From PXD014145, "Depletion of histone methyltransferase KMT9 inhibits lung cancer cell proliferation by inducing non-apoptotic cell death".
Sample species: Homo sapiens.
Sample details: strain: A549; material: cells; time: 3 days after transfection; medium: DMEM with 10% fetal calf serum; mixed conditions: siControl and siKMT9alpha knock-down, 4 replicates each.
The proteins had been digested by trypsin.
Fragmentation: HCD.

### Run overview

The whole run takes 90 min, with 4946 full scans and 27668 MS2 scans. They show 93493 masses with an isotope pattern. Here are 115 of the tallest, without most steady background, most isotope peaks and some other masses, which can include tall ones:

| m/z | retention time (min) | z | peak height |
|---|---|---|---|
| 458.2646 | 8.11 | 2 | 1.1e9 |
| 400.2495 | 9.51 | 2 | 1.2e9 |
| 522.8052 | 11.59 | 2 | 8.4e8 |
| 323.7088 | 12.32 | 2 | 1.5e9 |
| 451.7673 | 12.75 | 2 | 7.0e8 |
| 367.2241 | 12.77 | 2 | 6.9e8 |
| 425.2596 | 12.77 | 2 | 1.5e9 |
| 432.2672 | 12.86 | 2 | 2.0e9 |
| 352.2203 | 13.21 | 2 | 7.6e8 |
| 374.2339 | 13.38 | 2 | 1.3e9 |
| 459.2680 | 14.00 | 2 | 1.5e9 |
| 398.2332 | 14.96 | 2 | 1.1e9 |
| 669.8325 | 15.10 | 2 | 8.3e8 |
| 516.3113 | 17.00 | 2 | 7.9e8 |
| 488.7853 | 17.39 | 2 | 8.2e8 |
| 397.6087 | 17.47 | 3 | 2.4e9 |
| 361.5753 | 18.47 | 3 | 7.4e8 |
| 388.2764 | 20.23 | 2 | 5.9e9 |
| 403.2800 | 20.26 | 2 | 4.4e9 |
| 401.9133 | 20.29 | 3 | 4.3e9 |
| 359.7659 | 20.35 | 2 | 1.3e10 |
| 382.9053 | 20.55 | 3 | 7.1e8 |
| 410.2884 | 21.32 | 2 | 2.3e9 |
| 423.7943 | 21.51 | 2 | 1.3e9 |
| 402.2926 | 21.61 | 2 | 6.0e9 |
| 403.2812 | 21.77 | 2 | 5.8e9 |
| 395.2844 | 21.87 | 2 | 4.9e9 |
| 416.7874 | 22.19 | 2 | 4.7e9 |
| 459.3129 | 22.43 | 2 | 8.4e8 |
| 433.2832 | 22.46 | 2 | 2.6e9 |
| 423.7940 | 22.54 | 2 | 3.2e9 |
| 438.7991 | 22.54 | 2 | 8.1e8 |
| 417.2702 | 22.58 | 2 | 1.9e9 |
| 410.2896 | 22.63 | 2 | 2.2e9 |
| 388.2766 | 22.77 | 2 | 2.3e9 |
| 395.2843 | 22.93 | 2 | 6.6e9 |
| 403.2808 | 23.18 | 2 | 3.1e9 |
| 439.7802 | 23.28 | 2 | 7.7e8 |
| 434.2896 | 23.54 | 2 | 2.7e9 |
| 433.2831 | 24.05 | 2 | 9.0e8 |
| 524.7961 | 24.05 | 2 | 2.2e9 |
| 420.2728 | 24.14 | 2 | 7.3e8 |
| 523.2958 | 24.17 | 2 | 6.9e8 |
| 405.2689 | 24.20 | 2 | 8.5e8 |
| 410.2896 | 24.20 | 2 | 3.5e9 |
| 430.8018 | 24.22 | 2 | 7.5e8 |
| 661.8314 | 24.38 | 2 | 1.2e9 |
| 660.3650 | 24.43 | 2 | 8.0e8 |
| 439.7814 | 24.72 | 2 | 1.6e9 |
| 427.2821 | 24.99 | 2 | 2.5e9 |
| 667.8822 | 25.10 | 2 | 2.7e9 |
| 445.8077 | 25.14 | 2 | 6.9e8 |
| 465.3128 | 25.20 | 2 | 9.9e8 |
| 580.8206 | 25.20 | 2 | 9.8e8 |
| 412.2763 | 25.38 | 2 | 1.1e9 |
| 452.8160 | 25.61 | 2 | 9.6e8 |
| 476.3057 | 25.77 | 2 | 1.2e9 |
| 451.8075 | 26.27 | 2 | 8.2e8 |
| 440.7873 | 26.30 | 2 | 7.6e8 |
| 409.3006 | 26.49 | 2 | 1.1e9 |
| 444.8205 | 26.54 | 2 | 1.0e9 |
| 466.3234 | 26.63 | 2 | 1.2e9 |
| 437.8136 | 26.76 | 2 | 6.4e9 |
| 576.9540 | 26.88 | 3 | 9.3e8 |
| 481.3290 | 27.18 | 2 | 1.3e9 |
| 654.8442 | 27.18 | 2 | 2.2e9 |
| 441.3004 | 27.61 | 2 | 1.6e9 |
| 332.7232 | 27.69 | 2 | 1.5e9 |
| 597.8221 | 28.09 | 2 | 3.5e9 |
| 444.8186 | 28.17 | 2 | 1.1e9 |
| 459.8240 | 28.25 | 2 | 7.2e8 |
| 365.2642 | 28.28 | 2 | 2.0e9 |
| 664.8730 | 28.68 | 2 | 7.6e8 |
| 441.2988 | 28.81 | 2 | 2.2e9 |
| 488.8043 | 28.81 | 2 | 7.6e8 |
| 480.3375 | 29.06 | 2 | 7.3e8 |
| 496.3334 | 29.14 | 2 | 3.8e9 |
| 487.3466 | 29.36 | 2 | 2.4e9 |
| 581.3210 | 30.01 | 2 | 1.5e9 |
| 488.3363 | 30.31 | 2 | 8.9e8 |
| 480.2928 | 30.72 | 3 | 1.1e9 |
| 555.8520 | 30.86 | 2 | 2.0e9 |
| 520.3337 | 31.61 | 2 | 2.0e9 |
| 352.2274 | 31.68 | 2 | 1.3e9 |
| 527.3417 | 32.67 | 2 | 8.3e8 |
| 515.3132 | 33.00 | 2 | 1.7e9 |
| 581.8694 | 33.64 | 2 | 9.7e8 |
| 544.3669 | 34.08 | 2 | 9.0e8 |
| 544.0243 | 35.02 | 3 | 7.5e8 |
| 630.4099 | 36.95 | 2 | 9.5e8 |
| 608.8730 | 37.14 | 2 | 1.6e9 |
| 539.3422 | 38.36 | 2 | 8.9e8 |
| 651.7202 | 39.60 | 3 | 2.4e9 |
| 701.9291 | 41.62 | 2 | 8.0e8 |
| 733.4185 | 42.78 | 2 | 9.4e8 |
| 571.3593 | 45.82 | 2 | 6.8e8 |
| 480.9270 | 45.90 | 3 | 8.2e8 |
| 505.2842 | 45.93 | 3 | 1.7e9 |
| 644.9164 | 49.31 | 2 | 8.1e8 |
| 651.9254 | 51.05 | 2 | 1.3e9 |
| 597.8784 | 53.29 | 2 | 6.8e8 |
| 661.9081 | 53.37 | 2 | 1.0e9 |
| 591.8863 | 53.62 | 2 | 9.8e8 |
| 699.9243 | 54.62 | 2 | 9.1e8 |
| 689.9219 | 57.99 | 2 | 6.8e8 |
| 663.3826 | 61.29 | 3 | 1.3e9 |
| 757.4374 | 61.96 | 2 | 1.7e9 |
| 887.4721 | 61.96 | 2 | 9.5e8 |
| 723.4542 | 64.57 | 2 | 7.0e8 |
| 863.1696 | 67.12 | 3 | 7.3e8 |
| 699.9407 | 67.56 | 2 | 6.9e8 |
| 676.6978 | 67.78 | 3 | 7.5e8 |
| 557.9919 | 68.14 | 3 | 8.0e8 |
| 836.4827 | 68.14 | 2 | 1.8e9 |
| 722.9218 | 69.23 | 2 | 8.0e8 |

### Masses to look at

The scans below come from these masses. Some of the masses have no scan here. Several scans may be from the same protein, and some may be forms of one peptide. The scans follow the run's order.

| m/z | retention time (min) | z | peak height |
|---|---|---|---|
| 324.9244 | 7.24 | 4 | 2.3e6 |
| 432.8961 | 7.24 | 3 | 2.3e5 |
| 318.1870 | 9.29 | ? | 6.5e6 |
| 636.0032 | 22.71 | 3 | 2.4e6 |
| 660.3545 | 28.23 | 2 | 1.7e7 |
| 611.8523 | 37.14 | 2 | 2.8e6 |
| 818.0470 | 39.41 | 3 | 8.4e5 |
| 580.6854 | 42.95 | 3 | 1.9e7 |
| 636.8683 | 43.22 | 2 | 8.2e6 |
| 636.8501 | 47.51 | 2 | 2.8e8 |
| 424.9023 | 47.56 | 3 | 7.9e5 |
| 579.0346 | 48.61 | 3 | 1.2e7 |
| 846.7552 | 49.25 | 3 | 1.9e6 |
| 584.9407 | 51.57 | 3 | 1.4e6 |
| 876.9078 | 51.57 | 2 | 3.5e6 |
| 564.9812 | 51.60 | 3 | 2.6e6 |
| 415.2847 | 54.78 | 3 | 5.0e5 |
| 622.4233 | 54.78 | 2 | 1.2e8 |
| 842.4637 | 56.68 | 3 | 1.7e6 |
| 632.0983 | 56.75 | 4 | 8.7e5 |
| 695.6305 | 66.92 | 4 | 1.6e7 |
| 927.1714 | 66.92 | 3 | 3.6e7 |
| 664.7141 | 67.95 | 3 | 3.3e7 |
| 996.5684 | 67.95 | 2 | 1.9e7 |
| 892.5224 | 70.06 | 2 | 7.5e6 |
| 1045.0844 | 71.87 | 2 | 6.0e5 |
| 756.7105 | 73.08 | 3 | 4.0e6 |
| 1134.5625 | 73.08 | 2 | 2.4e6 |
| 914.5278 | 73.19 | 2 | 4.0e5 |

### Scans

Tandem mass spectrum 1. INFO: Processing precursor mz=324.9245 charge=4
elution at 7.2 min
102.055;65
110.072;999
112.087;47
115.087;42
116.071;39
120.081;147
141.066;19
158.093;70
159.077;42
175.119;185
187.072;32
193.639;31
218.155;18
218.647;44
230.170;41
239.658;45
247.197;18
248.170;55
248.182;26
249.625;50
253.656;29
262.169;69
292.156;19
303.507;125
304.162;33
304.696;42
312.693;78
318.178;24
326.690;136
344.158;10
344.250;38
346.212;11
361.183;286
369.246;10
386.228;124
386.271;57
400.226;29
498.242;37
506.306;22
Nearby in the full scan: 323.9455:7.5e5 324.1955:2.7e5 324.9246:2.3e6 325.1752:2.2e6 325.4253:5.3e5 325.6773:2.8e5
Ranked matches: {"(tmt)-RHEFHGER": "high, 99%"}
From: Septin-10 (SEPTIN10, Q9P0V9)
Ions assigned: E immonium (102.055) | H immonium (110.072) | R-NH3 immonium (112.087) | F immonium (120.081) | y1-NH3 (158.093) | int. GE-CO (159.077) | y1 (175.119) | int. GE (187.072) | b1(2+) (193.639) | cleaved tag (230.170) | y4(2+) (249.625) | b2-NH3(2+) (253.656) | b2(2+) (262.169) | y2 (304.162) | b3-NH3(2+) (318.178) | b3(2+) (326.690) | y3-NH3 (344.158) | y3 (361.183) | b1 (386.271) | b4(2+) (400.226) | y4 (498.242) | b2-NH3 (506.306)

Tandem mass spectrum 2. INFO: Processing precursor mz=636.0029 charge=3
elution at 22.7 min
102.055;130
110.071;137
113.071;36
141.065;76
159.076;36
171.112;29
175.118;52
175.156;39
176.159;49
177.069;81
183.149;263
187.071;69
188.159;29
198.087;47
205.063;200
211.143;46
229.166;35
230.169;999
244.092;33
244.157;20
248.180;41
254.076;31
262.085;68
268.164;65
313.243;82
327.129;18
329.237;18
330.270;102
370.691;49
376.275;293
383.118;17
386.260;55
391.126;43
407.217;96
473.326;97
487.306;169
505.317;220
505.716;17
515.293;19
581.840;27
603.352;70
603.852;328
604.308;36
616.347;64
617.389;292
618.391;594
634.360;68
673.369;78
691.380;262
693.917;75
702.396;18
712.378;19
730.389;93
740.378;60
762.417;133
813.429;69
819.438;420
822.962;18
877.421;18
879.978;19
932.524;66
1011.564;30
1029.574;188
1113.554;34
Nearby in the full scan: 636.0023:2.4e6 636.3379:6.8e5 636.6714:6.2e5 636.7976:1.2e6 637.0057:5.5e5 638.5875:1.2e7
Ranked matches: {"M(ox)GGEEK(tmt)PIGAGEEK(tmt)": "high, 99%"}
From: Threonine--tRNA ligase 1, cytoplasmic (TARS1, P26639)
Ions assigned: E immonium (102.055) | b2-CH4SO (141.065) | a2 (177.069) | b3-CH4SO (198.087) | b2 (205.063) | cleaved tag (230.169) | int. GGE (244.092) | y2-H2O(2+) (244.157) | b3 (262.085) | int. PIG (268.164) | b4-CH4SO (327.129) | y1 (376.275) | b4 (391.126) | y2-H2O (487.306) | y2 (505.317) | y8(2+) (515.293) | y3-H2O (616.347) | y3 (634.360) | y4-H2O (673.369) | y4 (691.380) | y9(2+) (693.917) | y5 (762.417) | b6-CH4SO (813.429) | y6 (819.438) | y11(2+) (822.962) | b6 (877.421) | y13(2+) (879.978) | y7 (932.524) | y8-H2O (1011.564) | y8 (1029.574)

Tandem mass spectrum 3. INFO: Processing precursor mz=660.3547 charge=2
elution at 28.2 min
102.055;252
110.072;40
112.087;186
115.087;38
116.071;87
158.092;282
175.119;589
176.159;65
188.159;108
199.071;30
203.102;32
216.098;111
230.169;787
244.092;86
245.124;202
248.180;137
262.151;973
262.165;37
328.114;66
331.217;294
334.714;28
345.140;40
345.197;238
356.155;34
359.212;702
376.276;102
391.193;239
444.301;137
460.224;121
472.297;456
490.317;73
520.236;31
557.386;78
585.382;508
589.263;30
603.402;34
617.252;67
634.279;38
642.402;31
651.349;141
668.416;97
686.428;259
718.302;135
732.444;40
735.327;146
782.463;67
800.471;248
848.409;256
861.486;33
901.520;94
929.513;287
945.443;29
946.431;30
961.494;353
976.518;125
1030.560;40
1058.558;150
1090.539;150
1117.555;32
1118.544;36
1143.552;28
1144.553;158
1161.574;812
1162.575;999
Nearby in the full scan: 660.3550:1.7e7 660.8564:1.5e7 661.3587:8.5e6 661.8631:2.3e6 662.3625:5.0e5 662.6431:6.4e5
Ranked matches: {"(tmt)-EILTNEESR": "high, 99%"}
From: DnaJ homolog subfamily C member 12 (DNAJC12, Q9UKB3)
Ions assigned: E immonium (102.055) | R-NH3 immonium (112.087) | y1-NH3 (158.092) | y1 (175.119) | int. TN (216.098) | cleaved tag (230.169) | int. NE (244.092) | y2-NH3 (245.124) | y2 (262.151) | a1 (331.217) | int. TNE (345.140) | b1 (359.212) | y3 (391.193) | a2 (444.301) | b2 (472.297) | y4 (520.236) | a3 (557.386) | b3 (585.382) | y5-NH3 (617.252) | y5 (634.279) | precursor-H2O(2+) (651.349) | b4-H2O (668.416) | b4 (686.428) | y6-NH3 (718.302) | y6 (735.327) | b5-H2O (782.463) | b5 (800.471) | y7 (848.409) | a6 (901.520) | b6 (929.513) | y8 (961.494) | a7 (1030.560) | b7 (1058.558)

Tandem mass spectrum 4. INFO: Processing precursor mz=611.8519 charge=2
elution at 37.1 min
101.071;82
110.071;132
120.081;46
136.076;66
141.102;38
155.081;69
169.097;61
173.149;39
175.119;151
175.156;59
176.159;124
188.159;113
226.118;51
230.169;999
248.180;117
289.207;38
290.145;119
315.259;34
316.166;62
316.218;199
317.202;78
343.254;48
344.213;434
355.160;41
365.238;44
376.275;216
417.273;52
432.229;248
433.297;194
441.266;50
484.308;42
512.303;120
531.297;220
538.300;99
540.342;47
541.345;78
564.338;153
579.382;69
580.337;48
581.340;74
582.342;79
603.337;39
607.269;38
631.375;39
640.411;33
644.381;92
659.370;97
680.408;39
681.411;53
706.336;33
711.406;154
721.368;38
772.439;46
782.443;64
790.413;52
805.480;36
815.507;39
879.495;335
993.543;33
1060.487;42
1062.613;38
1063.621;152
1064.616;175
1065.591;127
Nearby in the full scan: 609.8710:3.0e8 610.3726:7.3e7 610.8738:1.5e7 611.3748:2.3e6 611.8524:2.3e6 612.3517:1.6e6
Ranked matches: {"(tmt)-NPAFMGK(tmt)": "high, 99%"}
From: Threonylcarbamoyladenosine tRNA methylthiotransferase (CDKAL1, Q5VV42)
Ions assigned: F immonium (120.081) | cleaved tag (230.169) | int. PAF (316.166) | a1 (316.218) | b1 (344.213) | y1 (376.275) | y2 (433.297) | b2 (441.266) | a3 (484.308) | b3 (512.303) | y3 (564.338) | precursor-NH3(2+) (603.337) | a4 (631.375) | b4 (659.370) | y4 (711.406) | y5 (782.443) | b5 (790.413) | y6 (879.495)

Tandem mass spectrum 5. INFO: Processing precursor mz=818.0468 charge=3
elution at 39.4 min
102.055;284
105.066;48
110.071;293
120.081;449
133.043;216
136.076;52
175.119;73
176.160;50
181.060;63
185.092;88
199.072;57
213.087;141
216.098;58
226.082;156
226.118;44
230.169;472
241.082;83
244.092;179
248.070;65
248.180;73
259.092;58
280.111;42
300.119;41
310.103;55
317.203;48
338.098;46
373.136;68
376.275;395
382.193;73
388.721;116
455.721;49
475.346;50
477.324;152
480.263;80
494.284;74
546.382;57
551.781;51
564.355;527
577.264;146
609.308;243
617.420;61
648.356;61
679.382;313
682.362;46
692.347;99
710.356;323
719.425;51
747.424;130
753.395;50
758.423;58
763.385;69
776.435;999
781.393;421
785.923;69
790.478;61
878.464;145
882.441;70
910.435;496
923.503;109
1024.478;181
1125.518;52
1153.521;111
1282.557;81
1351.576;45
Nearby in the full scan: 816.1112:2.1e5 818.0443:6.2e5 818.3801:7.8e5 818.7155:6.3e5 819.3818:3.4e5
Ranked matches: {"(tmt)-SYETAENEESC(cam)FPDSTK(tmt)": "high, 99%"}
From: Flap endonuclease GEN homolog 1 (GEN1, Q17RS7)
Ions assigned: E immonium (102.055) | F immonium (120.081) | C(cam) immonium (133.043) | Y immonium (136.076) | int. PD-CO (185.092) | int. PD (213.087) | int. EN-CO (216.098) | int. EN-H2O (226.082) | cleaved tag (230.169) | int. EE-H2O (241.082) | int. EN (244.092) | int. SC(cam) (248.070) | int. EE (259.092) | int. PDS (300.119) | b1 (317.203) | int. ENE (373.136) | y1 (376.275) | y5(2+) (388.721) | y2 (477.324) | b2 (480.263) | y3 (564.355) | b3 (609.308) | y4 (679.382) | a4 (682.362) | b4-H2O (692.347) | b4 (710.356) | a5 (753.395) | y5-H2O (758.423) | b5-H2O (763.385) | y5 (776.435) | b5 (781.393) | a6 (882.441) | b6 (910.435) | y6 (923.503) | b7 (1024.478) | a8 (1125.518) | b8 (1153.521) | b9 (1282.557) | b10-H2O (1351.576)

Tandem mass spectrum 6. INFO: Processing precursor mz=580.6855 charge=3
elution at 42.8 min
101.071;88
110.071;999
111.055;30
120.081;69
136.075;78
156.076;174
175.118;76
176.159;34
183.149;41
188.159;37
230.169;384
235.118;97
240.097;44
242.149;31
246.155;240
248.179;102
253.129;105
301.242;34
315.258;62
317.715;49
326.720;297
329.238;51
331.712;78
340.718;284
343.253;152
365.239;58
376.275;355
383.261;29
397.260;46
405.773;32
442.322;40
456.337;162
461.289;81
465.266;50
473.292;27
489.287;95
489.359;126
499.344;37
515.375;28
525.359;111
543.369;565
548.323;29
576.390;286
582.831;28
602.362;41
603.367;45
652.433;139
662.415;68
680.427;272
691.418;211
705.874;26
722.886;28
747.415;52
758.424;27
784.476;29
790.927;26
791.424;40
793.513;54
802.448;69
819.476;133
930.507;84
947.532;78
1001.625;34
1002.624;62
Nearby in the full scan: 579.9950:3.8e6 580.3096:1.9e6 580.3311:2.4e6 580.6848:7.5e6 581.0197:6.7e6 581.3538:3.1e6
Ranked matches: {"(tmt)-ILSHLQQDSLK(tmt)": "high, 99%"}
From: Probable ATP-dependent RNA helicase DDX56 (DDX56, Q9NY93)
Ions assigned: Q immonium (101.071) | H immonium (110.071) | cleaved tag (230.169) | int. LQ (242.149) | a1 (315.258) | b4-H2O(2+) (331.712) | b4(2+) (340.718) | b1 (343.253) | y1 (376.275) | b5(2+) (397.260) | b2 (456.337) | b6(2+) (461.289) | y6-H2O(2+) (465.266) | y2 (489.359) | a3 (515.375) | b3-H2O (525.359) | b3 (543.369) | y3 (576.390) | b8(2+) (582.831) | a4 (652.433) | b4-H2O (662.415) | b4 (680.427) | y4 (691.418) | b5 (793.513) | y5-NH3 (802.448) | y5 (819.476) | y6-NH3 (930.507) | y6 (947.532)

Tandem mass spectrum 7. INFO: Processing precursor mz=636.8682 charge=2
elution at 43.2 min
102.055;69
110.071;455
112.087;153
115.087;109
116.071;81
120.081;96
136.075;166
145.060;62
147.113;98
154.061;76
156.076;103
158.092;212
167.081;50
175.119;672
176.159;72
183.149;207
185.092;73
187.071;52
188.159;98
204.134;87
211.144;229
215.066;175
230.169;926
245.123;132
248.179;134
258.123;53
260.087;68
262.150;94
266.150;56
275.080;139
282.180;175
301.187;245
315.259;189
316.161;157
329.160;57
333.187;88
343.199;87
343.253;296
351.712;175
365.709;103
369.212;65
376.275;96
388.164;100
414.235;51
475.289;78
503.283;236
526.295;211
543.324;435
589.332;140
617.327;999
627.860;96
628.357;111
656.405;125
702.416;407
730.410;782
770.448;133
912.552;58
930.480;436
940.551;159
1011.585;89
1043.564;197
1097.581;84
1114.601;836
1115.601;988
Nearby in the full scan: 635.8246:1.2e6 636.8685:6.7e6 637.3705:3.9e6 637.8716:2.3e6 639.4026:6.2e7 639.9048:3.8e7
Ranked matches: {"(tmt)-LC(cam)NIPLASR": "high, 99%"}
From: Zinc finger protein-like 1 (ZFPL1, O95159)
Ions assigned: R-NH3 immonium (112.087) | y1-NH3 (158.092) | y1 (175.119) | int. IP-CO (183.149) | int. IP (211.144) | cleaved tag (230.169) | y2-NH3 (245.123) | y2 (262.150) | int. C(cam)N (275.080) | int. PLA (282.180) | a1 (315.259) | y3-NH3 (316.161) | y3 (333.187) | b1 (343.253) | int. PLAS (369.212) | int. C(cam)NI (388.164) | a2 (475.289) | b2 (503.283) | y5-NH3 (526.295) | y5 (543.324) | a3 (589.332) | b3 (617.327) | precursor-H2O(2+) (627.860) | precursor-NH3(2+) (628.357) | y6 (656.405) | a4 (702.416) | b4 (730.410) | y7 (770.448) | a6 (912.552) | y8 (930.480) | b6 (940.551) | b7 (1011.585)

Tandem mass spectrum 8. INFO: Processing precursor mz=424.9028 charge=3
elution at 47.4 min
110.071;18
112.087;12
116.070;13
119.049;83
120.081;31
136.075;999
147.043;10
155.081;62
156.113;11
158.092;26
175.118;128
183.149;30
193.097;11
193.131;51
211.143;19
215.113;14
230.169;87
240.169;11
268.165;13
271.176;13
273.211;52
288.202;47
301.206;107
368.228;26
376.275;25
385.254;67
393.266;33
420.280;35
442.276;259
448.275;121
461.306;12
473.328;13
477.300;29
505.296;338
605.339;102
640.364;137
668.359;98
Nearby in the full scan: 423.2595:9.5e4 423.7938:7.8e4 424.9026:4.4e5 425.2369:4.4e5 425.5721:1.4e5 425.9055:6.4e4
Ranked matches: {"(tmt)-AFGYYGPLR": "high, 99%"}
From: Serine/arginine-rich splicing factor 3 (SRSF3, P84103)
Ions assigned: R-NH3 immonium (112.087) | F immonium (120.081) | Y immonium (136.075) | int. GP (155.081) | y1-NH3 (158.092) | y1 (175.118) | int. PL-CO (183.149) | y3(2+) (193.131) | int. PL (211.143) | cleaved tag (230.169) | int. GPL (268.165) | y2-NH3 (271.176) | a1 (273.211) | y2 (288.202) | b1 (301.206) | y3-NH3 (368.228) | y3 (385.254) | a2 (420.280) | y4 (442.276) | b2 (448.275) | a3 (477.300) | b3 (505.296) | y5 (605.339) | a4 (640.364) | b4 (668.359)

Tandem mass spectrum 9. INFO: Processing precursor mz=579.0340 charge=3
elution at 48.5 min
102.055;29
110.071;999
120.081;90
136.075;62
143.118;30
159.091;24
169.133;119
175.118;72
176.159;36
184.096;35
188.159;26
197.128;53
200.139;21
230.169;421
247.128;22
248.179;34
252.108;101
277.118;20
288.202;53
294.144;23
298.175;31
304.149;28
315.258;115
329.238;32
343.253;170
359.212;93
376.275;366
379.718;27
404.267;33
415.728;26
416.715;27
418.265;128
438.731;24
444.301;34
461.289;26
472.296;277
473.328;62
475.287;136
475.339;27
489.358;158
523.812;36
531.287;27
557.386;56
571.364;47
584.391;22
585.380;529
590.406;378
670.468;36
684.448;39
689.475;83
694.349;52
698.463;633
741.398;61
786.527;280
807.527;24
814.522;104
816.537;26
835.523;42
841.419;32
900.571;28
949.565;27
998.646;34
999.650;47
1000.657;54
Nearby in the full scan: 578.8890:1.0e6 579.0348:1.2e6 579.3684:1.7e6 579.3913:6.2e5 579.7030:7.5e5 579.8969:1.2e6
Ranked matches: {"(tmt)-ELILHNPVTLK(tmt)": "high, 99%"}
From: Probable ATP-dependent RNA helicase DDX56 (DDX56, Q9NY93)
Ions assigned: E immonium (102.055) | H immonium (110.071) | int. PV-CO (169.133) | int. PV (197.128) | cleaved tag (230.169) | int. HN (252.108) | int. PVT (298.175) | b1 (359.212) | y1 (376.275) | b5(2+) (418.265) | a2 (444.301) | b2 (472.296) | b6(2+) (475.287) | y2 (489.358) | b7(2+) (523.812) | a3 (557.386) | b3 (585.380) | y3 (590.406) | a4 (670.468) | y4 (689.475) | b4 (698.463) | y5 (786.527) | a5 (807.527) | b5 (835.523) | y6 (900.571) | b6 (949.565)

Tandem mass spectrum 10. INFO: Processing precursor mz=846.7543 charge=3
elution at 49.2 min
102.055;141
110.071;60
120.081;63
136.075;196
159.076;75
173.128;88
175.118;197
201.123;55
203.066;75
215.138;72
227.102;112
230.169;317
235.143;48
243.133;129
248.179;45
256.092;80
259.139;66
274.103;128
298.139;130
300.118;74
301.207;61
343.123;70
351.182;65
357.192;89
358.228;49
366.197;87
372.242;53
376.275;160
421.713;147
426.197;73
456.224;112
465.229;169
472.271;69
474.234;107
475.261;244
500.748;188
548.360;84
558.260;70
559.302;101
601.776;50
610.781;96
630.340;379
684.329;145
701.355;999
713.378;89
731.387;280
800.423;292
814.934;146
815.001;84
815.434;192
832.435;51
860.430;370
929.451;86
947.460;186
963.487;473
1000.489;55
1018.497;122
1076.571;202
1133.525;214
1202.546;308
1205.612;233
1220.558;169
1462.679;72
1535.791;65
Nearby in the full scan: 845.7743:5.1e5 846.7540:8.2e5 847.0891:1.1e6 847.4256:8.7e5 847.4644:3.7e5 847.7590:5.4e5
Ranked matches: {"(tmt)-QNSATESADSIEIYVPEAQTR": "high, 99%"}
From: Disks large-associated protein 4 (DLGAP4, Q9Y2H0)
Ions assigned: E immonium (102.055) | Y immonium (136.075) | int. SA (159.076) | int. SI-CO (173.128) | y1 (175.118) | int. SI (201.123) | int. DS (203.066) | int. IE-CO (215.138) | int. PE (227.102) | cleaved tag (230.169) | int. IE (243.133) | int. SAD-H2O (256.092) | y2-NH3 (259.139) | int. SAD (274.103) | int. PEA (298.139) | y6(2+) (351.182) | b1 (358.228) | int. PEAQ (426.197) | b2 (472.271) | y4 (475.261) | b3 (559.302) | b4 (630.340) | y6-NH3 (684.329) | y6 (701.355) | b5-H2O (713.378) | b5 (731.387) | y7 (800.423) | a6 (832.435) | b6 (860.430) | b7-H2O (929.451) | b7 (947.460) | y8 (963.487) | b8-H2O (1000.489) | b8 (1018.497) | y9 (1076.571) | b9 (1133.525) | b10-H2O (1202.546) | y10 (1205.612) | b10 (1220.558) | b12 (1462.679)

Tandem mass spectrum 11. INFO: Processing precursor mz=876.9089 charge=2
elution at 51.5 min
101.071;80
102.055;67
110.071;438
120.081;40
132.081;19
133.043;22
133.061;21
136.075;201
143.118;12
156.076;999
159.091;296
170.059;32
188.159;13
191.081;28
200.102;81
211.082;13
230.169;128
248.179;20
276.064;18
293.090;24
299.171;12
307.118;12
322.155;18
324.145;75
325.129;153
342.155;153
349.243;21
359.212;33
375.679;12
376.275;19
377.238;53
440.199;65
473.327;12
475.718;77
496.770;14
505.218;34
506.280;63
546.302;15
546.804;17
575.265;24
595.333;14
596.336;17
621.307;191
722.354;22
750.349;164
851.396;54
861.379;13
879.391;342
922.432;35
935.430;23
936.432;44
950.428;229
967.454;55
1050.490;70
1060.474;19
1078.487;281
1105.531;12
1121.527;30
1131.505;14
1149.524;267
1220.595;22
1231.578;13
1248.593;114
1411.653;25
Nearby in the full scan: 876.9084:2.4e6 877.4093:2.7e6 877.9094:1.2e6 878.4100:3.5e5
Ranked matches: {"(tmt)-FEDEEAQAVYWH": "high, 99%"}
From: Threonine--tRNA ligase 1, cytoplasmic (TARS1, P26639)
Ions assigned: Q immonium (101.071) | E immonium (102.055) | H immonium (110.071) | F immonium (120.081) | Y immonium (136.075) | y1 (156.076) | W immonium (159.091) | int. AQ (200.102) | cleaved tag (230.169) | int. QAV (299.171) | y2-H2O (324.145) | y2 (342.155) | a1 (349.243) | b1 (377.238) | y3 (505.218) | b2 (506.280) | b3 (621.307) | a4 (722.354) | b4 (750.349) | a5 (851.396) | b5-H2O (861.379) | b5 (879.391) | a6 (922.432) | b6 (950.428) | a7 (1050.490) | b7-H2O (1060.474) | b7 (1078.487) | a8 (1121.527) | b8-H2O (1131.505) | b8 (1149.524) | a9 (1220.595) | b9 (1248.593) | b10 (1411.653)

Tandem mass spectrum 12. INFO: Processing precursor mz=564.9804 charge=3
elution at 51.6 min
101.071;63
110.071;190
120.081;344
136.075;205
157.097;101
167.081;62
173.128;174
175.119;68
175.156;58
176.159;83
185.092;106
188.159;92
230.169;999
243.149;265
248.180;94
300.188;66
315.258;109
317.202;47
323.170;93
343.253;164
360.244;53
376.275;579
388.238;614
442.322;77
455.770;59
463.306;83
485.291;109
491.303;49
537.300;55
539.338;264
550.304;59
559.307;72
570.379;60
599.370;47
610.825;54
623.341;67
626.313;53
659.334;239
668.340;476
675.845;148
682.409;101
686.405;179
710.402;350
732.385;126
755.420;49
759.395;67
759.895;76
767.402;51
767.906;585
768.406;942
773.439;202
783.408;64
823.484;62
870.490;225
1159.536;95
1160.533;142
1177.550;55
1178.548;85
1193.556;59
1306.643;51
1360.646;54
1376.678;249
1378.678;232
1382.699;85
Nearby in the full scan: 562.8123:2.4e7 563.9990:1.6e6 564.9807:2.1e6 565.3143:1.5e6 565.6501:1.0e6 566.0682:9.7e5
Ranked matches: none found

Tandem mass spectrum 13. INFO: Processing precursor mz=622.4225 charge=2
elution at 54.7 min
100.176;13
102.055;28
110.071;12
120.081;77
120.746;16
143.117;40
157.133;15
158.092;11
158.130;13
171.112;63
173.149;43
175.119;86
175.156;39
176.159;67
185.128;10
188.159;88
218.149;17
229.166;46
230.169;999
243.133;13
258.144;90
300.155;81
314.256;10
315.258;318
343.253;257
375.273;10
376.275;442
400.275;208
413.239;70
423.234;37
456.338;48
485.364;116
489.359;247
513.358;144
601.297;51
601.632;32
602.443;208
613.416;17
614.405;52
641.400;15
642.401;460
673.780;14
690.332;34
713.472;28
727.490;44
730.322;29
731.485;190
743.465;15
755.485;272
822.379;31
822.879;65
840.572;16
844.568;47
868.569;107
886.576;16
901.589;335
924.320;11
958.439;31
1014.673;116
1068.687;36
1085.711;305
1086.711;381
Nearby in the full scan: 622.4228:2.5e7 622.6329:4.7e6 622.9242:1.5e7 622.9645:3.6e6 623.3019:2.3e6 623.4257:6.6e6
Ranked matches: {"(tmt)-IGIEIIK(tmt)": "high, 99%"}
From: 60 kDa heat shock protein, mitochondrial (HSPD1, P10809)
Ions assigned: E immonium (102.055) | int. GI-CO (143.117) | int. GI (171.112) | cleaved tag (230.169) | int. IE (243.133) | int. GIE (300.155) | a1 (315.258) | b1 (343.253) | y1 (376.275) | b2 (400.275) | int. GIEI (413.239) | a3 (485.364) | y2 (489.359) | b3 (513.358) | y3 (602.443) | precursor-H2O(2+) (613.416) | a4 (614.405) | b4 (642.401) | y4-H2O (713.472) | a5 (727.490) | y4 (731.485) | b5 (755.485) | a6 (840.572) | y5 (844.568) | b6 (868.569) | y6 (901.589)

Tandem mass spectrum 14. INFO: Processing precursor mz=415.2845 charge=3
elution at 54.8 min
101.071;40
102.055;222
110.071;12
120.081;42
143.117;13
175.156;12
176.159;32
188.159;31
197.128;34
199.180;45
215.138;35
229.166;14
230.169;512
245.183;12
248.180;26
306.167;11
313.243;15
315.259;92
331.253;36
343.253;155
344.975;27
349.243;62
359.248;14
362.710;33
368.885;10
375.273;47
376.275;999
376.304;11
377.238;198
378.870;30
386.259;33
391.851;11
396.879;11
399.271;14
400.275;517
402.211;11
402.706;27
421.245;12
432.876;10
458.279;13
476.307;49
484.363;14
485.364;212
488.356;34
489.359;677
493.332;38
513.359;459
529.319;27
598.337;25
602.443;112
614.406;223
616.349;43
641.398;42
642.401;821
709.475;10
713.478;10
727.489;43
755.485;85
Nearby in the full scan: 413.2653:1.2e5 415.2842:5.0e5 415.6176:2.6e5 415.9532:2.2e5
The same neutral mass as scan 13, at another charge and at about the same time. The peaks in common include scan 13's b1, b2, b3, b4, b5, y1, y2 and y3.
Ranked matches: {"(tmt)-IGIEIIK(tmt)": "fairly high, 95%"}
From: 60 kDa heat shock protein, mitochondrial (HSPD1, P10809)
Ions assigned: E immonium (102.055) | cleaved tag (230.169) | y2(2+) (245.183) | a1 (315.259) | b1 (343.253) | y1-NH3 (359.248) | y1 (376.275) | b2 (400.275) | a3 (485.364) | y2 (489.359) | b3 (513.359) | y3 (602.443) | a4 (614.406) | b4 (642.401) | y4-H2O (713.478) | a5 (727.489) | b5 (755.485)

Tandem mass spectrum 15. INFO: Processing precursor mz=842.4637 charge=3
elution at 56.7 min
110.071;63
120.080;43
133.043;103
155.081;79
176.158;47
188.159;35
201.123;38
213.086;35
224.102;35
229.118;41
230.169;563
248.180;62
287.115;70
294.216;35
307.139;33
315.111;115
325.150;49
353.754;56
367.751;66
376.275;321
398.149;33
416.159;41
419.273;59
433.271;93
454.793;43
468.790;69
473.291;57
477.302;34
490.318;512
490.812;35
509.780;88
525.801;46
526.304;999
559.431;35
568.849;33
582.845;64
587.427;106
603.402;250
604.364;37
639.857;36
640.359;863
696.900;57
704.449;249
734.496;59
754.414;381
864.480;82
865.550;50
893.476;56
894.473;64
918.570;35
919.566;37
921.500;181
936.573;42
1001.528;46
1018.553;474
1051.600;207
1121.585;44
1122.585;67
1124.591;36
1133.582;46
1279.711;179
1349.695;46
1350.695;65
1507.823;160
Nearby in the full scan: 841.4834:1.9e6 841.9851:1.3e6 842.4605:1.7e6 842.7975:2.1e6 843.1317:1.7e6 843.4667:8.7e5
Ranked matches: {"(tmt)-K(tmt)FMADIDLDPGC(cam)TLNK(tmt)": "high, 99%"}
From: Threonine--tRNA ligase 1, cytoplasmic (TARS1, P26639)
Ions assigned: F immonium (120.080) | C(cam) immonium (133.043) | int. PG (155.081) | int. DI-CO (201.123) | int. DP (213.086) | int. DI (229.118) | cleaved tag (230.169) | b1(2+) (294.216) | int. PGC(cam) (315.111) | b2(2+) (367.751) | y1 (376.275) | int. PGC(cam)T (416.159) | b3(2+) (433.271) | b4(2+) (468.790) | y2-NH3 (473.291) | y2 (490.318) | y7(2+) (509.780) | b5(2+) (526.304) | a1 (559.431) | b6(2+) (582.845) | b1 (587.427) | y3 (603.402) | b7(2+) (640.359) | b8(2+) (696.900) | y4 (704.449) | b2 (734.496) | b9(2+) (754.414) | y5 (864.480) | b4-H2O (918.570) | b4-H2O M+1 (919.566) | y6 (921.500) | b4 (936.573) | y7-NH3 (1001.528) | y7 (1018.553) | b5 (1051.600) | y8 (1133.582) | b7 (1279.711) | b9 (1507.823)

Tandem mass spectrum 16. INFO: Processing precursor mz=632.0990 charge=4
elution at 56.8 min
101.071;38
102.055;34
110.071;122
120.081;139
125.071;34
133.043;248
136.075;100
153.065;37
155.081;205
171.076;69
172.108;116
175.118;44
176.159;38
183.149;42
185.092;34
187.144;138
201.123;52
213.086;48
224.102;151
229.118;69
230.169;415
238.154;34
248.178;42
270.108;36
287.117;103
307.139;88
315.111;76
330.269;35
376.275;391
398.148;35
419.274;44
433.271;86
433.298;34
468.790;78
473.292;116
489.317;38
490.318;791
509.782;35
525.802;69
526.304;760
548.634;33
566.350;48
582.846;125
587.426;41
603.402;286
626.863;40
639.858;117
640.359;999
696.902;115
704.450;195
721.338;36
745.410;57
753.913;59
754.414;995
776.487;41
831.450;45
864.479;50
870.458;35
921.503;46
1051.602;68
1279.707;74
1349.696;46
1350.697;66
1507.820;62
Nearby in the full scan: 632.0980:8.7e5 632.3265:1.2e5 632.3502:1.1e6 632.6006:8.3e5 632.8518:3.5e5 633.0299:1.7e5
Same neutral mass as scan 15, at another charge and at about the same time. Shared peaks include that scan's b9(2+), y1, y2, y3, y4, y5, y6 and y7(2+).
Ranked matches: {"(tmt)-K(tmt)FMADIDLDPGC(cam)TLNK(tmt)": "high, 99%"}
From: Threonine--tRNA ligase 1, cytoplasmic (TARS1, P26639)
Ions assigned: F immonium (120.081) | C(cam) immonium (133.043) | int. PG (155.081) | int. DP-CO (185.092) | int. DI-CO (201.123) | int. DP (213.086) | int. DI (229.118) | cleaved tag (230.169) | int. DPG (270.108) | int. PGC(cam) (315.111) | y1 (376.275) | b3(2+) (433.271) | b4(2+) (468.790) | y2-NH3 (473.292) | y2 (490.318) | y7(2+) (509.782) | b5(2+) (526.304) | b6(2+) (582.846) | b1 (587.426) | y3 (603.402) | b7(2+) (640.359) | b8(2+) (696.902) | y4 (704.450) | b9-H2O(2+) (745.410) | b9(2+) (754.414) | b11(2+) (831.450) | y5 (864.479) | y6 (921.503) | b5 (1051.602) | b7 (1279.707) | b9 (1507.820)

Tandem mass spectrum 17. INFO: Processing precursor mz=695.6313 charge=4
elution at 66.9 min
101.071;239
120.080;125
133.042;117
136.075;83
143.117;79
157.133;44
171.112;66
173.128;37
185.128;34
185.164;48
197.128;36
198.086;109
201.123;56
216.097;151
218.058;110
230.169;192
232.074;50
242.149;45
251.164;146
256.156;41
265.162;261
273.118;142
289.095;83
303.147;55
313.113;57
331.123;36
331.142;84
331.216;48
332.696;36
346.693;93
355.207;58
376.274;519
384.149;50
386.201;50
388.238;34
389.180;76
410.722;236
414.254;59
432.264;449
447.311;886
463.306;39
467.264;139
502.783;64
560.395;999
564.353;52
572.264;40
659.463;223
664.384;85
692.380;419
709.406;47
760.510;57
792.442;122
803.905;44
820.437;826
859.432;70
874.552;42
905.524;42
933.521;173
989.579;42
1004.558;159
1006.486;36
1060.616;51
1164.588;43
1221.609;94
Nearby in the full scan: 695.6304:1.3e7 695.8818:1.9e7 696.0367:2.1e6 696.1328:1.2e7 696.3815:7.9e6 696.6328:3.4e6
Ranked matches: {"(tmt)-TTPYQIAC(cam)GISQGLADNTVIAK(tmt)": "high, 99%"}
From: Threonine--tRNA ligase 1, cytoplasmic (TARS1, P26639)
Ions assigned: Q immonium (101.071) | C(cam) immonium (133.042) | Y immonium (136.075) | int. GI-CO (143.117) | int. IA-CO (157.133) | int. GI (171.112) | int. IS-CO (173.128) | int. IA (185.128) | int. SQ-H2O (198.086) | int. IS (201.123) | int. SQ (216.097) | int. C(cam)G (218.058) | cleaved tag (230.169) | int. AC(cam) (232.074) | int. QI (242.149) | int. SQG (273.118) | int. AC(cam)G (289.095) | int. DNT-H2O (313.113) | int. DNT (331.123) | int. C(cam)GI (331.142) | b1 (331.216) | y1 (376.274) | int. GISQ (386.201) | int. PYQ (389.180) | b2-H2O (414.254) | b2 (432.264) | y2 (447.311) | y3 (560.395) | y4 (659.463) | a4 (664.384) | b4 (692.380) | y5 (760.510) | a5 (792.442) | b5 (820.437) | y6 (874.552) | a6 (905.524) | b6 (933.521) | y7 (989.579) | b7 (1004.558) | y8 (1060.616) | b8 (1164.588) | b9 (1221.609)

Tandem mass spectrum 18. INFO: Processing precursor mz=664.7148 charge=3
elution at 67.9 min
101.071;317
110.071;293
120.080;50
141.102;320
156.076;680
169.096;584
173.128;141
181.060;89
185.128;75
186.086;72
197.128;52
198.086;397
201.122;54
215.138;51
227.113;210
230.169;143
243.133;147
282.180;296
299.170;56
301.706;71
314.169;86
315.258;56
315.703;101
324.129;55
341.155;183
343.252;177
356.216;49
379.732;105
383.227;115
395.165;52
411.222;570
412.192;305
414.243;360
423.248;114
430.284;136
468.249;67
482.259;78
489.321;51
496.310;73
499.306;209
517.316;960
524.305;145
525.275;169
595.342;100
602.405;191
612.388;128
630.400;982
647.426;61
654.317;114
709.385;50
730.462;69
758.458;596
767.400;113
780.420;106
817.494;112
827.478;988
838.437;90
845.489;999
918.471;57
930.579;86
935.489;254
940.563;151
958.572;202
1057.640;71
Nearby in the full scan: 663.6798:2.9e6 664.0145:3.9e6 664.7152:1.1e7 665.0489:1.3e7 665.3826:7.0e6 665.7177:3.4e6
Ranked matches: {"(tmt)-ISSIQSIVPALEIANAH": "high, 99%"}
From: 60 kDa heat shock protein, mitochondrial (HSPD1, P10809)
Ions assigned: Q immonium (101.071) | H immonium (110.071) | int. PA-CO (141.102) | y1 (156.076) | int. PA (169.096) | int. SI-CO (173.128) | int. AL (185.128) | int. AN (186.086) | int. VP (197.128) | y4-NH3(2+) (198.086) | int. SI (201.122) | int. LE-CO (215.138) | y2 (227.113) | cleaved tag (230.169) | int. LE (243.133) | int. PAL (282.180) | int. IAN (299.170) | int. ALE (314.169) | a1 (315.258) | y3-NH3 (324.129) | y3 (341.155) | b1 (343.252) | int. LEI (356.216) | y4-NH3 (395.165) | int. PALE (411.222) | y4 (412.192) | b2 (430.284) | y9(2+) (468.249) | a3 (489.321) | b3-H2O (499.306) | b3 (517.316) | int. PALEI (524.305) | y5 (525.275) | int. PALEIA (595.342) | a4 (602.405) | b4-H2O (612.388) | b4 (630.400) | y6 (654.317) | a5 (730.462) | b5 (758.458) | y7 (767.400) | a6 (817.494) | b6-H2O (827.478) | y8 (838.437) | b6 (845.489) | y9-NH3 (918.471) | a7 (930.579) | y9 (935.489) | b7-H2O (940.563) | b7 (958.572) | b8 (1057.640)

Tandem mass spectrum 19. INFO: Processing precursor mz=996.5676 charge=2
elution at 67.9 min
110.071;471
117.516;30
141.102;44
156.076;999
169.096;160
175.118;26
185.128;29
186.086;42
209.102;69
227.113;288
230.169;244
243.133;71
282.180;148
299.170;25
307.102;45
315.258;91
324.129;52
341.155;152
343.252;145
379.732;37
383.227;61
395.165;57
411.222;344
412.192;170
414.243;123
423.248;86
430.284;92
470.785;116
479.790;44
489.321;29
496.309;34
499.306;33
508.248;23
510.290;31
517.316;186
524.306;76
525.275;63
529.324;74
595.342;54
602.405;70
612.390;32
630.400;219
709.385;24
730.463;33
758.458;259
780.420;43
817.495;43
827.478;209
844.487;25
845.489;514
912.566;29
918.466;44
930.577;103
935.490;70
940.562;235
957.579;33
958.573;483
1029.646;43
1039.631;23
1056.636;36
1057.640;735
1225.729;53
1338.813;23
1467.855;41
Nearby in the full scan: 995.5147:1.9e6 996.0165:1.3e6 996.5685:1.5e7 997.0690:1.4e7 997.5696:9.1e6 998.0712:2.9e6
Same neutral mass as scan 18, at another charge and at about the same time. Recurring here: scan 18's b7, b8, y1, y2, y3, y4, y5 and y9.
Ranked matches: {"(tmt)-ISSIQSIVPALEIANAH": "high, 99%"}
From: 60 kDa heat shock protein, mitochondrial (HSPD1, P10809)
Ions assigned: H immonium (110.071) | int. PA-CO (141.102) | y1 (156.076) | int. PA (169.096) | int. AL (185.128) | int. AN (186.086) | y2-H2O (209.102) | y2 (227.113) | cleaved tag (230.169) | int. LE (243.133) | int. PAL (282.180) | int. IAN (299.170) | a1 (315.258) | y3-NH3 (324.129) | y3 (341.155) | b1 (343.252) | y4-NH3 (395.165) | int. PALE (411.222) | y4 (412.192) | b2 (430.284) | a3 (489.321) | b3-H2O (499.306) | y5-NH3 (508.248) | b3 (517.316) | int. PALEI (524.306) | y5 (525.275) | int. PALEIA (595.342) | a4 (602.405) | b4-H2O (612.390) | b4 (630.400) | a5 (730.463) | b5 (758.458) | a6 (817.495) | b6-H2O (827.478) | b6 (845.489) | y9-NH3 (918.466) | a7 (930.577) | y9 (935.490) | b7-H2O (940.562) | b7 (958.573) | a8 (1029.646) | b8-H2O (1039.631) | b8 (1057.640) | b10 (1225.729) | b11 (1338.813) | b12 (1467.855)

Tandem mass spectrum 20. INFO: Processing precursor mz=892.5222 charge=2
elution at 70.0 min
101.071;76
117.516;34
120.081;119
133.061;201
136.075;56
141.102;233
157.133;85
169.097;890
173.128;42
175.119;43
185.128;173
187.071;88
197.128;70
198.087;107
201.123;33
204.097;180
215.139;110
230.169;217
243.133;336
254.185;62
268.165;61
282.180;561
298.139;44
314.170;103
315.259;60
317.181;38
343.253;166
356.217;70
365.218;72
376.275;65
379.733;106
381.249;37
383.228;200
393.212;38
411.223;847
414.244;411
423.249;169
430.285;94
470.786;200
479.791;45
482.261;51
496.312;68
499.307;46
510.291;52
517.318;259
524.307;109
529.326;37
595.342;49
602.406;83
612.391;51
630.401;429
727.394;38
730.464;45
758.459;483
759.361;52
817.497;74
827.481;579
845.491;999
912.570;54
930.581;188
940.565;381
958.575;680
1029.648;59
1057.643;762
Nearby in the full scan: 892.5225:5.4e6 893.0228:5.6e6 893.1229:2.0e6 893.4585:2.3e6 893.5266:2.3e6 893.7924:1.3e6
Against scan 19, the neutral mass is about 208.09 Da lighter. Shared peaks include scan 19's b1, b2, b3, b4, b5, b6, b7 and b8. Moved by the same mass: that scan's y3 to 133.061 (y1 here), y4 to 204.097 (y2 here), y5 to 317.181 (y3 here), y9 to 727.394 (y7 here).
Ranked matches: {"(tmt)-ISSIQSIVPALEIAN": "high, 99%"}
From: 60 kDa heat shock protein, mitochondrial (HSPD1, P10809)
Ions assigned: Q immonium (101.071) | y1 (133.061) | int. PA-CO (141.102) | int. AL-CO (157.133) | int. PA (169.097) | int. SI-CO (173.128) | int. AL (185.128) | y2-NH3 (187.071) | int. VP (197.128) | int. SI (201.123) | y2 (204.097) | int. LE-CO (215.139) | cleaved tag (230.169) | int. LE (243.133) | int. VPA (268.165) | int. PAL (282.180) | int. ALE (314.170) | a1 (315.259) | y3 (317.181) | b1 (343.253) | int. LEI (356.217) | int. IVPA (381.249) | int. PALE (411.223) | b2 (430.285) | b3-H2O (499.307) | b3 (517.318) | int. PALEI (524.307) | int. PALEIA (595.342) | a4 (602.406) | b4-H2O (612.391) | b4 (630.401) | y7 (727.394) | a5 (730.464) | b5 (758.459) | a6 (817.497) | b6-H2O (827.481) | b6 (845.491) | a7 (930.581) | b7-H2O (940.565) | b7 (958.575) | a8 (1029.648) | b8 (1057.643)

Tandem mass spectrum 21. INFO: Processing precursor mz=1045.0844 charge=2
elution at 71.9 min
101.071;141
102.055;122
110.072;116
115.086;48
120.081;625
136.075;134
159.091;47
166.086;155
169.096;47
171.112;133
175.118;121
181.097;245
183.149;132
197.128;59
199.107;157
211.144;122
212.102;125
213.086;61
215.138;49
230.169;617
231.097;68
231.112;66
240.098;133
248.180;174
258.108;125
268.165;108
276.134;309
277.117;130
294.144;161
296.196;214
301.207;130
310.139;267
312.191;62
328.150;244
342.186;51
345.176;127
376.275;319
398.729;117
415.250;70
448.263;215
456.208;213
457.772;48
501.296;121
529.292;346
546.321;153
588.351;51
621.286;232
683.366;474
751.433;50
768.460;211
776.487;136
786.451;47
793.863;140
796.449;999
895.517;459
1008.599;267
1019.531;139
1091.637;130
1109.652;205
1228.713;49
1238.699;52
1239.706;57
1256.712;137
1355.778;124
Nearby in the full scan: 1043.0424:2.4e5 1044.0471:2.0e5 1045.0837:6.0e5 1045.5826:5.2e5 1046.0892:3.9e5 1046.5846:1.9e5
Ranked matches: {"(tmt)-ANNPGIVLTFVLPTEQF": "high, 99%"}
From: Probable ATP-dependent RNA helicase DDX56 (DDX56, Q9NY93)
Ions assigned: Q immonium (101.071) | E immonium (102.055) | F immonium (120.081) | y1 (166.086) | int. GI (171.112) | int. PT-H2O (181.097) | int. LP-CO (183.149) | int. LT-H2O (197.128) | int. PT (199.107) | int. LP (211.144) | int. NP (212.102) | int. TE-H2O (213.086) | int. LT (215.138) | cleaved tag (230.169) | int. TE (231.097) | int. EQ-H2O (240.098) | int. EQ (258.108) | int. PGI (268.165) | y2-H2O (276.134) | y2-NH3 (277.117) | y2 (294.144) | b1 (301.207) | int. PTE-H2O (310.139) | int. LPT (312.191) | int. PTE (328.150) | b2 (415.250) | int. PTEQ (456.208) | a3 (501.296) | b3 (529.292) | y5 (621.286) | b5 (683.366) | a6 (768.460) | b6 (796.449) | b7 (895.517) | b8 (1008.599) | b9-H2O (1091.637) | b9 (1109.652) | b10-H2O (1238.699) | b10-H2O M+1 (1239.706) | b10 (1256.712) | b11 (1355.778)

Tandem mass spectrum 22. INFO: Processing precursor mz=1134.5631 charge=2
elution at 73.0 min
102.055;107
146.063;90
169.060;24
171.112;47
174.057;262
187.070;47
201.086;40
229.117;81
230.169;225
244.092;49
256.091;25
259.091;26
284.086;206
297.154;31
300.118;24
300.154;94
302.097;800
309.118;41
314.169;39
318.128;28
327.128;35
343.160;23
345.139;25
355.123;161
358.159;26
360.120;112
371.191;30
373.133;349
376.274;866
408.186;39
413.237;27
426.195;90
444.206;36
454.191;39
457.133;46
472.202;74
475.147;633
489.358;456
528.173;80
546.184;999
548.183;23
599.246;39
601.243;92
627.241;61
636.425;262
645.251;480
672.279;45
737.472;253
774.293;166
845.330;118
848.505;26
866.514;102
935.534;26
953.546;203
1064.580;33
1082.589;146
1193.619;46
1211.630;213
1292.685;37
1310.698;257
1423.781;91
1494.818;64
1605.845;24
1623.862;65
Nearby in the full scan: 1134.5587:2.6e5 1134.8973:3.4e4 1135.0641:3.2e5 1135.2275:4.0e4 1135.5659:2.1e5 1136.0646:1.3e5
Ranked matches: {"(ac)-MEGDAVEAIVEESETFIK(tmt)": "high, 99%"}
From: Transcriptional repressor CTCF (CTCF, P49711)
Ions assigned: E immonium (102.055) | a1 (146.063) | int. EG-H2O (169.060) | int. AV (171.112) | b1 (174.057) | int. EG (187.070) | int. EA (201.086) | int. VE (229.117) | cleaved tag (230.169) | int. GDA (244.092) | int. EE (259.091) | int. EGD-H2O (284.086) | int. SET-H2O (300.118) | int. AVE (300.154) | int. EGD (302.097) | int. EAI (314.169) | int. SET (318.128) | int. GDAV (343.160) | int. VEE (358.159) | b3 (360.120) | int. AVEA (371.191) | int. EGDA (373.133) | y1 (376.274) | int. VEAI (413.237) | b4-H2O (457.133) | b4 (475.147) | y2 (489.358) | b5-H2O (528.173) | b5 (546.184) | b6-H2O (627.241) | y3 (636.425) | b6 (645.251) | y4 (737.472) | b7 (774.293) | b8 (845.330) | y5-H2O (848.505) | y5 (866.514) | y6-H2O (935.534) | y6 (953.546) | y7-H2O (1064.580) | y7 (1082.589) | y8-H2O (1193.619) | y8 (1211.630) | y9-H2O (1292.685) | y9 (1310.698) | y10 (1423.781) | y11 (1494.818) | y12-H2O (1605.845) | y12 (1623.862)

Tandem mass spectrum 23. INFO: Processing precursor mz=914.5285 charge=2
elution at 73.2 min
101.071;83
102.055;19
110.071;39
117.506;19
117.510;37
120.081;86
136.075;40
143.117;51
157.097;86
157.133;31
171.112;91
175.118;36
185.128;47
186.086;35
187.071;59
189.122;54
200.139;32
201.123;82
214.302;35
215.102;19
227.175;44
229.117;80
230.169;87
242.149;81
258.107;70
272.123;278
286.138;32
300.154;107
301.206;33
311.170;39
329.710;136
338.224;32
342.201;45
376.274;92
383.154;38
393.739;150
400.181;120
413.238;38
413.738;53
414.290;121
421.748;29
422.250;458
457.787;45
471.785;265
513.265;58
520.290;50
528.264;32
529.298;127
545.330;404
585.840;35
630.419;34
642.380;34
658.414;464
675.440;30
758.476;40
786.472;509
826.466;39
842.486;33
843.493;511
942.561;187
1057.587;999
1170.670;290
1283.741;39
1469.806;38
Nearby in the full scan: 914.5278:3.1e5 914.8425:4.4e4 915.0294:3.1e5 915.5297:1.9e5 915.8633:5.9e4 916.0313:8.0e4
Ranked matches: {"(tmt)-ALMLQGVDLLADAVAV": "high, 99%"}
From: 60 kDa heat shock protein, mitochondrial (HSPD1, P10809)
Ions assigned: Q immonium (101.071) | int. GV (157.097) | int. LA-CO (157.133) | y2-H2O (171.112) | int. LA (185.128) | int. QG (186.086) | int. AD (187.071) | y2 (189.122) | int. DL-CO (201.123) | int. VD (215.102) | int. LL (227.175) | int. DL (229.117) | cleaved tag (230.169) | int. LQ (242.149) | int. ADA (258.107) | int. GVD (272.123) | int. DAV (286.138) | int. LAD (300.154) | b1 (301.206) | int. DLL (342.201) | int. QGVD (400.181) | int. DLLA (413.238) | b2 (414.290) | b3 (545.330) | a4 (630.419) | b4 (658.414) | a5 (758.476) | b5 (786.472) | b6-NH3 (826.466) | b6 (843.493) | b7 (942.561) | b8 (1057.587) | b9 (1170.670) | b12 (1469.806)

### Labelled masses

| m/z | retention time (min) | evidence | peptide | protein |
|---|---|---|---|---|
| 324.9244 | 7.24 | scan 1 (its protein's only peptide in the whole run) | (tmt)-RHEFHGER | SEPTIN10 (rests on one peptide) |
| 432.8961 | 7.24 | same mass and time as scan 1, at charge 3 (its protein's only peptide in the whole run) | (tmt)-RHEFHGER | SEPTIN10 (rests on one peptide) |
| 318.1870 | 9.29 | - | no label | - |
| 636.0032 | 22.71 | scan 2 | M(ox)GGEEK(tmt)PIGAGEEK(tmt) | TARS1 |
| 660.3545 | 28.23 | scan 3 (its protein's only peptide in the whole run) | (tmt)-EILTNEESR | DNAJC12 (rests on one peptide) |
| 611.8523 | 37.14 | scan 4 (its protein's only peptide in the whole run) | (tmt)-NPAFMGK(tmt) | CDKAL1 (rests on one peptide) |
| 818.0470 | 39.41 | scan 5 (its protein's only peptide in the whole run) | (tmt)-SYETAENEESC(cam)FPDSTK(tmt) | GEN1 (rests on one peptide) |
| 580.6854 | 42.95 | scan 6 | (tmt)-ILSHLQQDSLK(tmt) | DDX56 |
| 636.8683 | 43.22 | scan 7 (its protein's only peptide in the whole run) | (tmt)-LC(cam)NIPLASR | ZFPL1 (rests on one peptide) |
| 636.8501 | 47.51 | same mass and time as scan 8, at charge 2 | (tmt)-AFGYYGPLR | SRSF3 |
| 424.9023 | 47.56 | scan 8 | (tmt)-AFGYYGPLR | SRSF3 |
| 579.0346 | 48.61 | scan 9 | (tmt)-ELILHNPVTLK(tmt) | DDX56 |
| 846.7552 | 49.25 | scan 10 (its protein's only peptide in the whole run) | (tmt)-QNSATESADSIEIYVPEAQTR | DLGAP4 (rests on one peptide) |
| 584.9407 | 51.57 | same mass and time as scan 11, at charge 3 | (tmt)-FEDEEAQAVYWH | TARS1 |
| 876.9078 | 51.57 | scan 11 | (tmt)-FEDEEAQAVYWH | TARS1 |
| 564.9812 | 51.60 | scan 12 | no label | - |
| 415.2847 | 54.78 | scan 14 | (tmt)-IGIEIIK(tmt) | HSPD1 |
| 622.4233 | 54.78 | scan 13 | (tmt)-IGIEIIK(tmt) | HSPD1 |
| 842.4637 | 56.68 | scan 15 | (tmt)-K(tmt)FMADIDLDPGC(cam)TLNK(tmt) | TARS1 |
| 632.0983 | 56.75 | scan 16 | (tmt)-K(tmt)FMADIDLDPGC(cam)TLNK(tmt) | TARS1 |
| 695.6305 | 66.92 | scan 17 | (tmt)-TTPYQIAC(cam)GISQGLADNTVIAK(tmt) | TARS1 |
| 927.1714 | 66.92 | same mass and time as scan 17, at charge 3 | (tmt)-TTPYQIAC(cam)GISQGLADNTVIAK(tmt) | TARS1 |
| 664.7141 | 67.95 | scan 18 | (tmt)-ISSIQSIVPALEIANAH | HSPD1 |
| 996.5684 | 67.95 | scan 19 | (tmt)-ISSIQSIVPALEIANAH | HSPD1 |
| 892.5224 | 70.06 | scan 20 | (tmt)-ISSIQSIVPALEIAN | HSPD1 |
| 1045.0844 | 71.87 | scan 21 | (tmt)-ANNPGIVLTFVLPTEQF | DDX56 |
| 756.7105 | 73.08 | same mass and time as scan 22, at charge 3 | (ac)-MEGDAVEAIVEESETFIK(tmt) | CTCF |
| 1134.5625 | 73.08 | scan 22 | (ac)-MEGDAVEAIVEESETFIK(tmt) | CTCF |
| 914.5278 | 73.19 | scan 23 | (tmt)-ALMLQGVDLLADAVAV | HSPD1 |

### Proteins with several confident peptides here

- Scans 2, 11, 15, 16 and 17: 4 peptides of Threonine--tRNA ligase 1, cytoplasmic (TARS1, P26639). These scans cover residues 13-26, 100-121, 144-155 and 645-660 of its 723 residues.
- Scans 6, 9 and 21: 3 peptides of Probable ATP-dependent RNA helicase DDX56 (DDX56, Q9NY93). These scans cover residues 145-155, 209-219 and 379-395 of its 547 residues.
- Scans 13, 14, 18, 19, 20 and 23: 4 peptides of 60 kDa heat shock protein, mitochondrial (HSPD1, P10809). These scans cover residues 38-53, 251-267 and 463-469 of its 573 residues.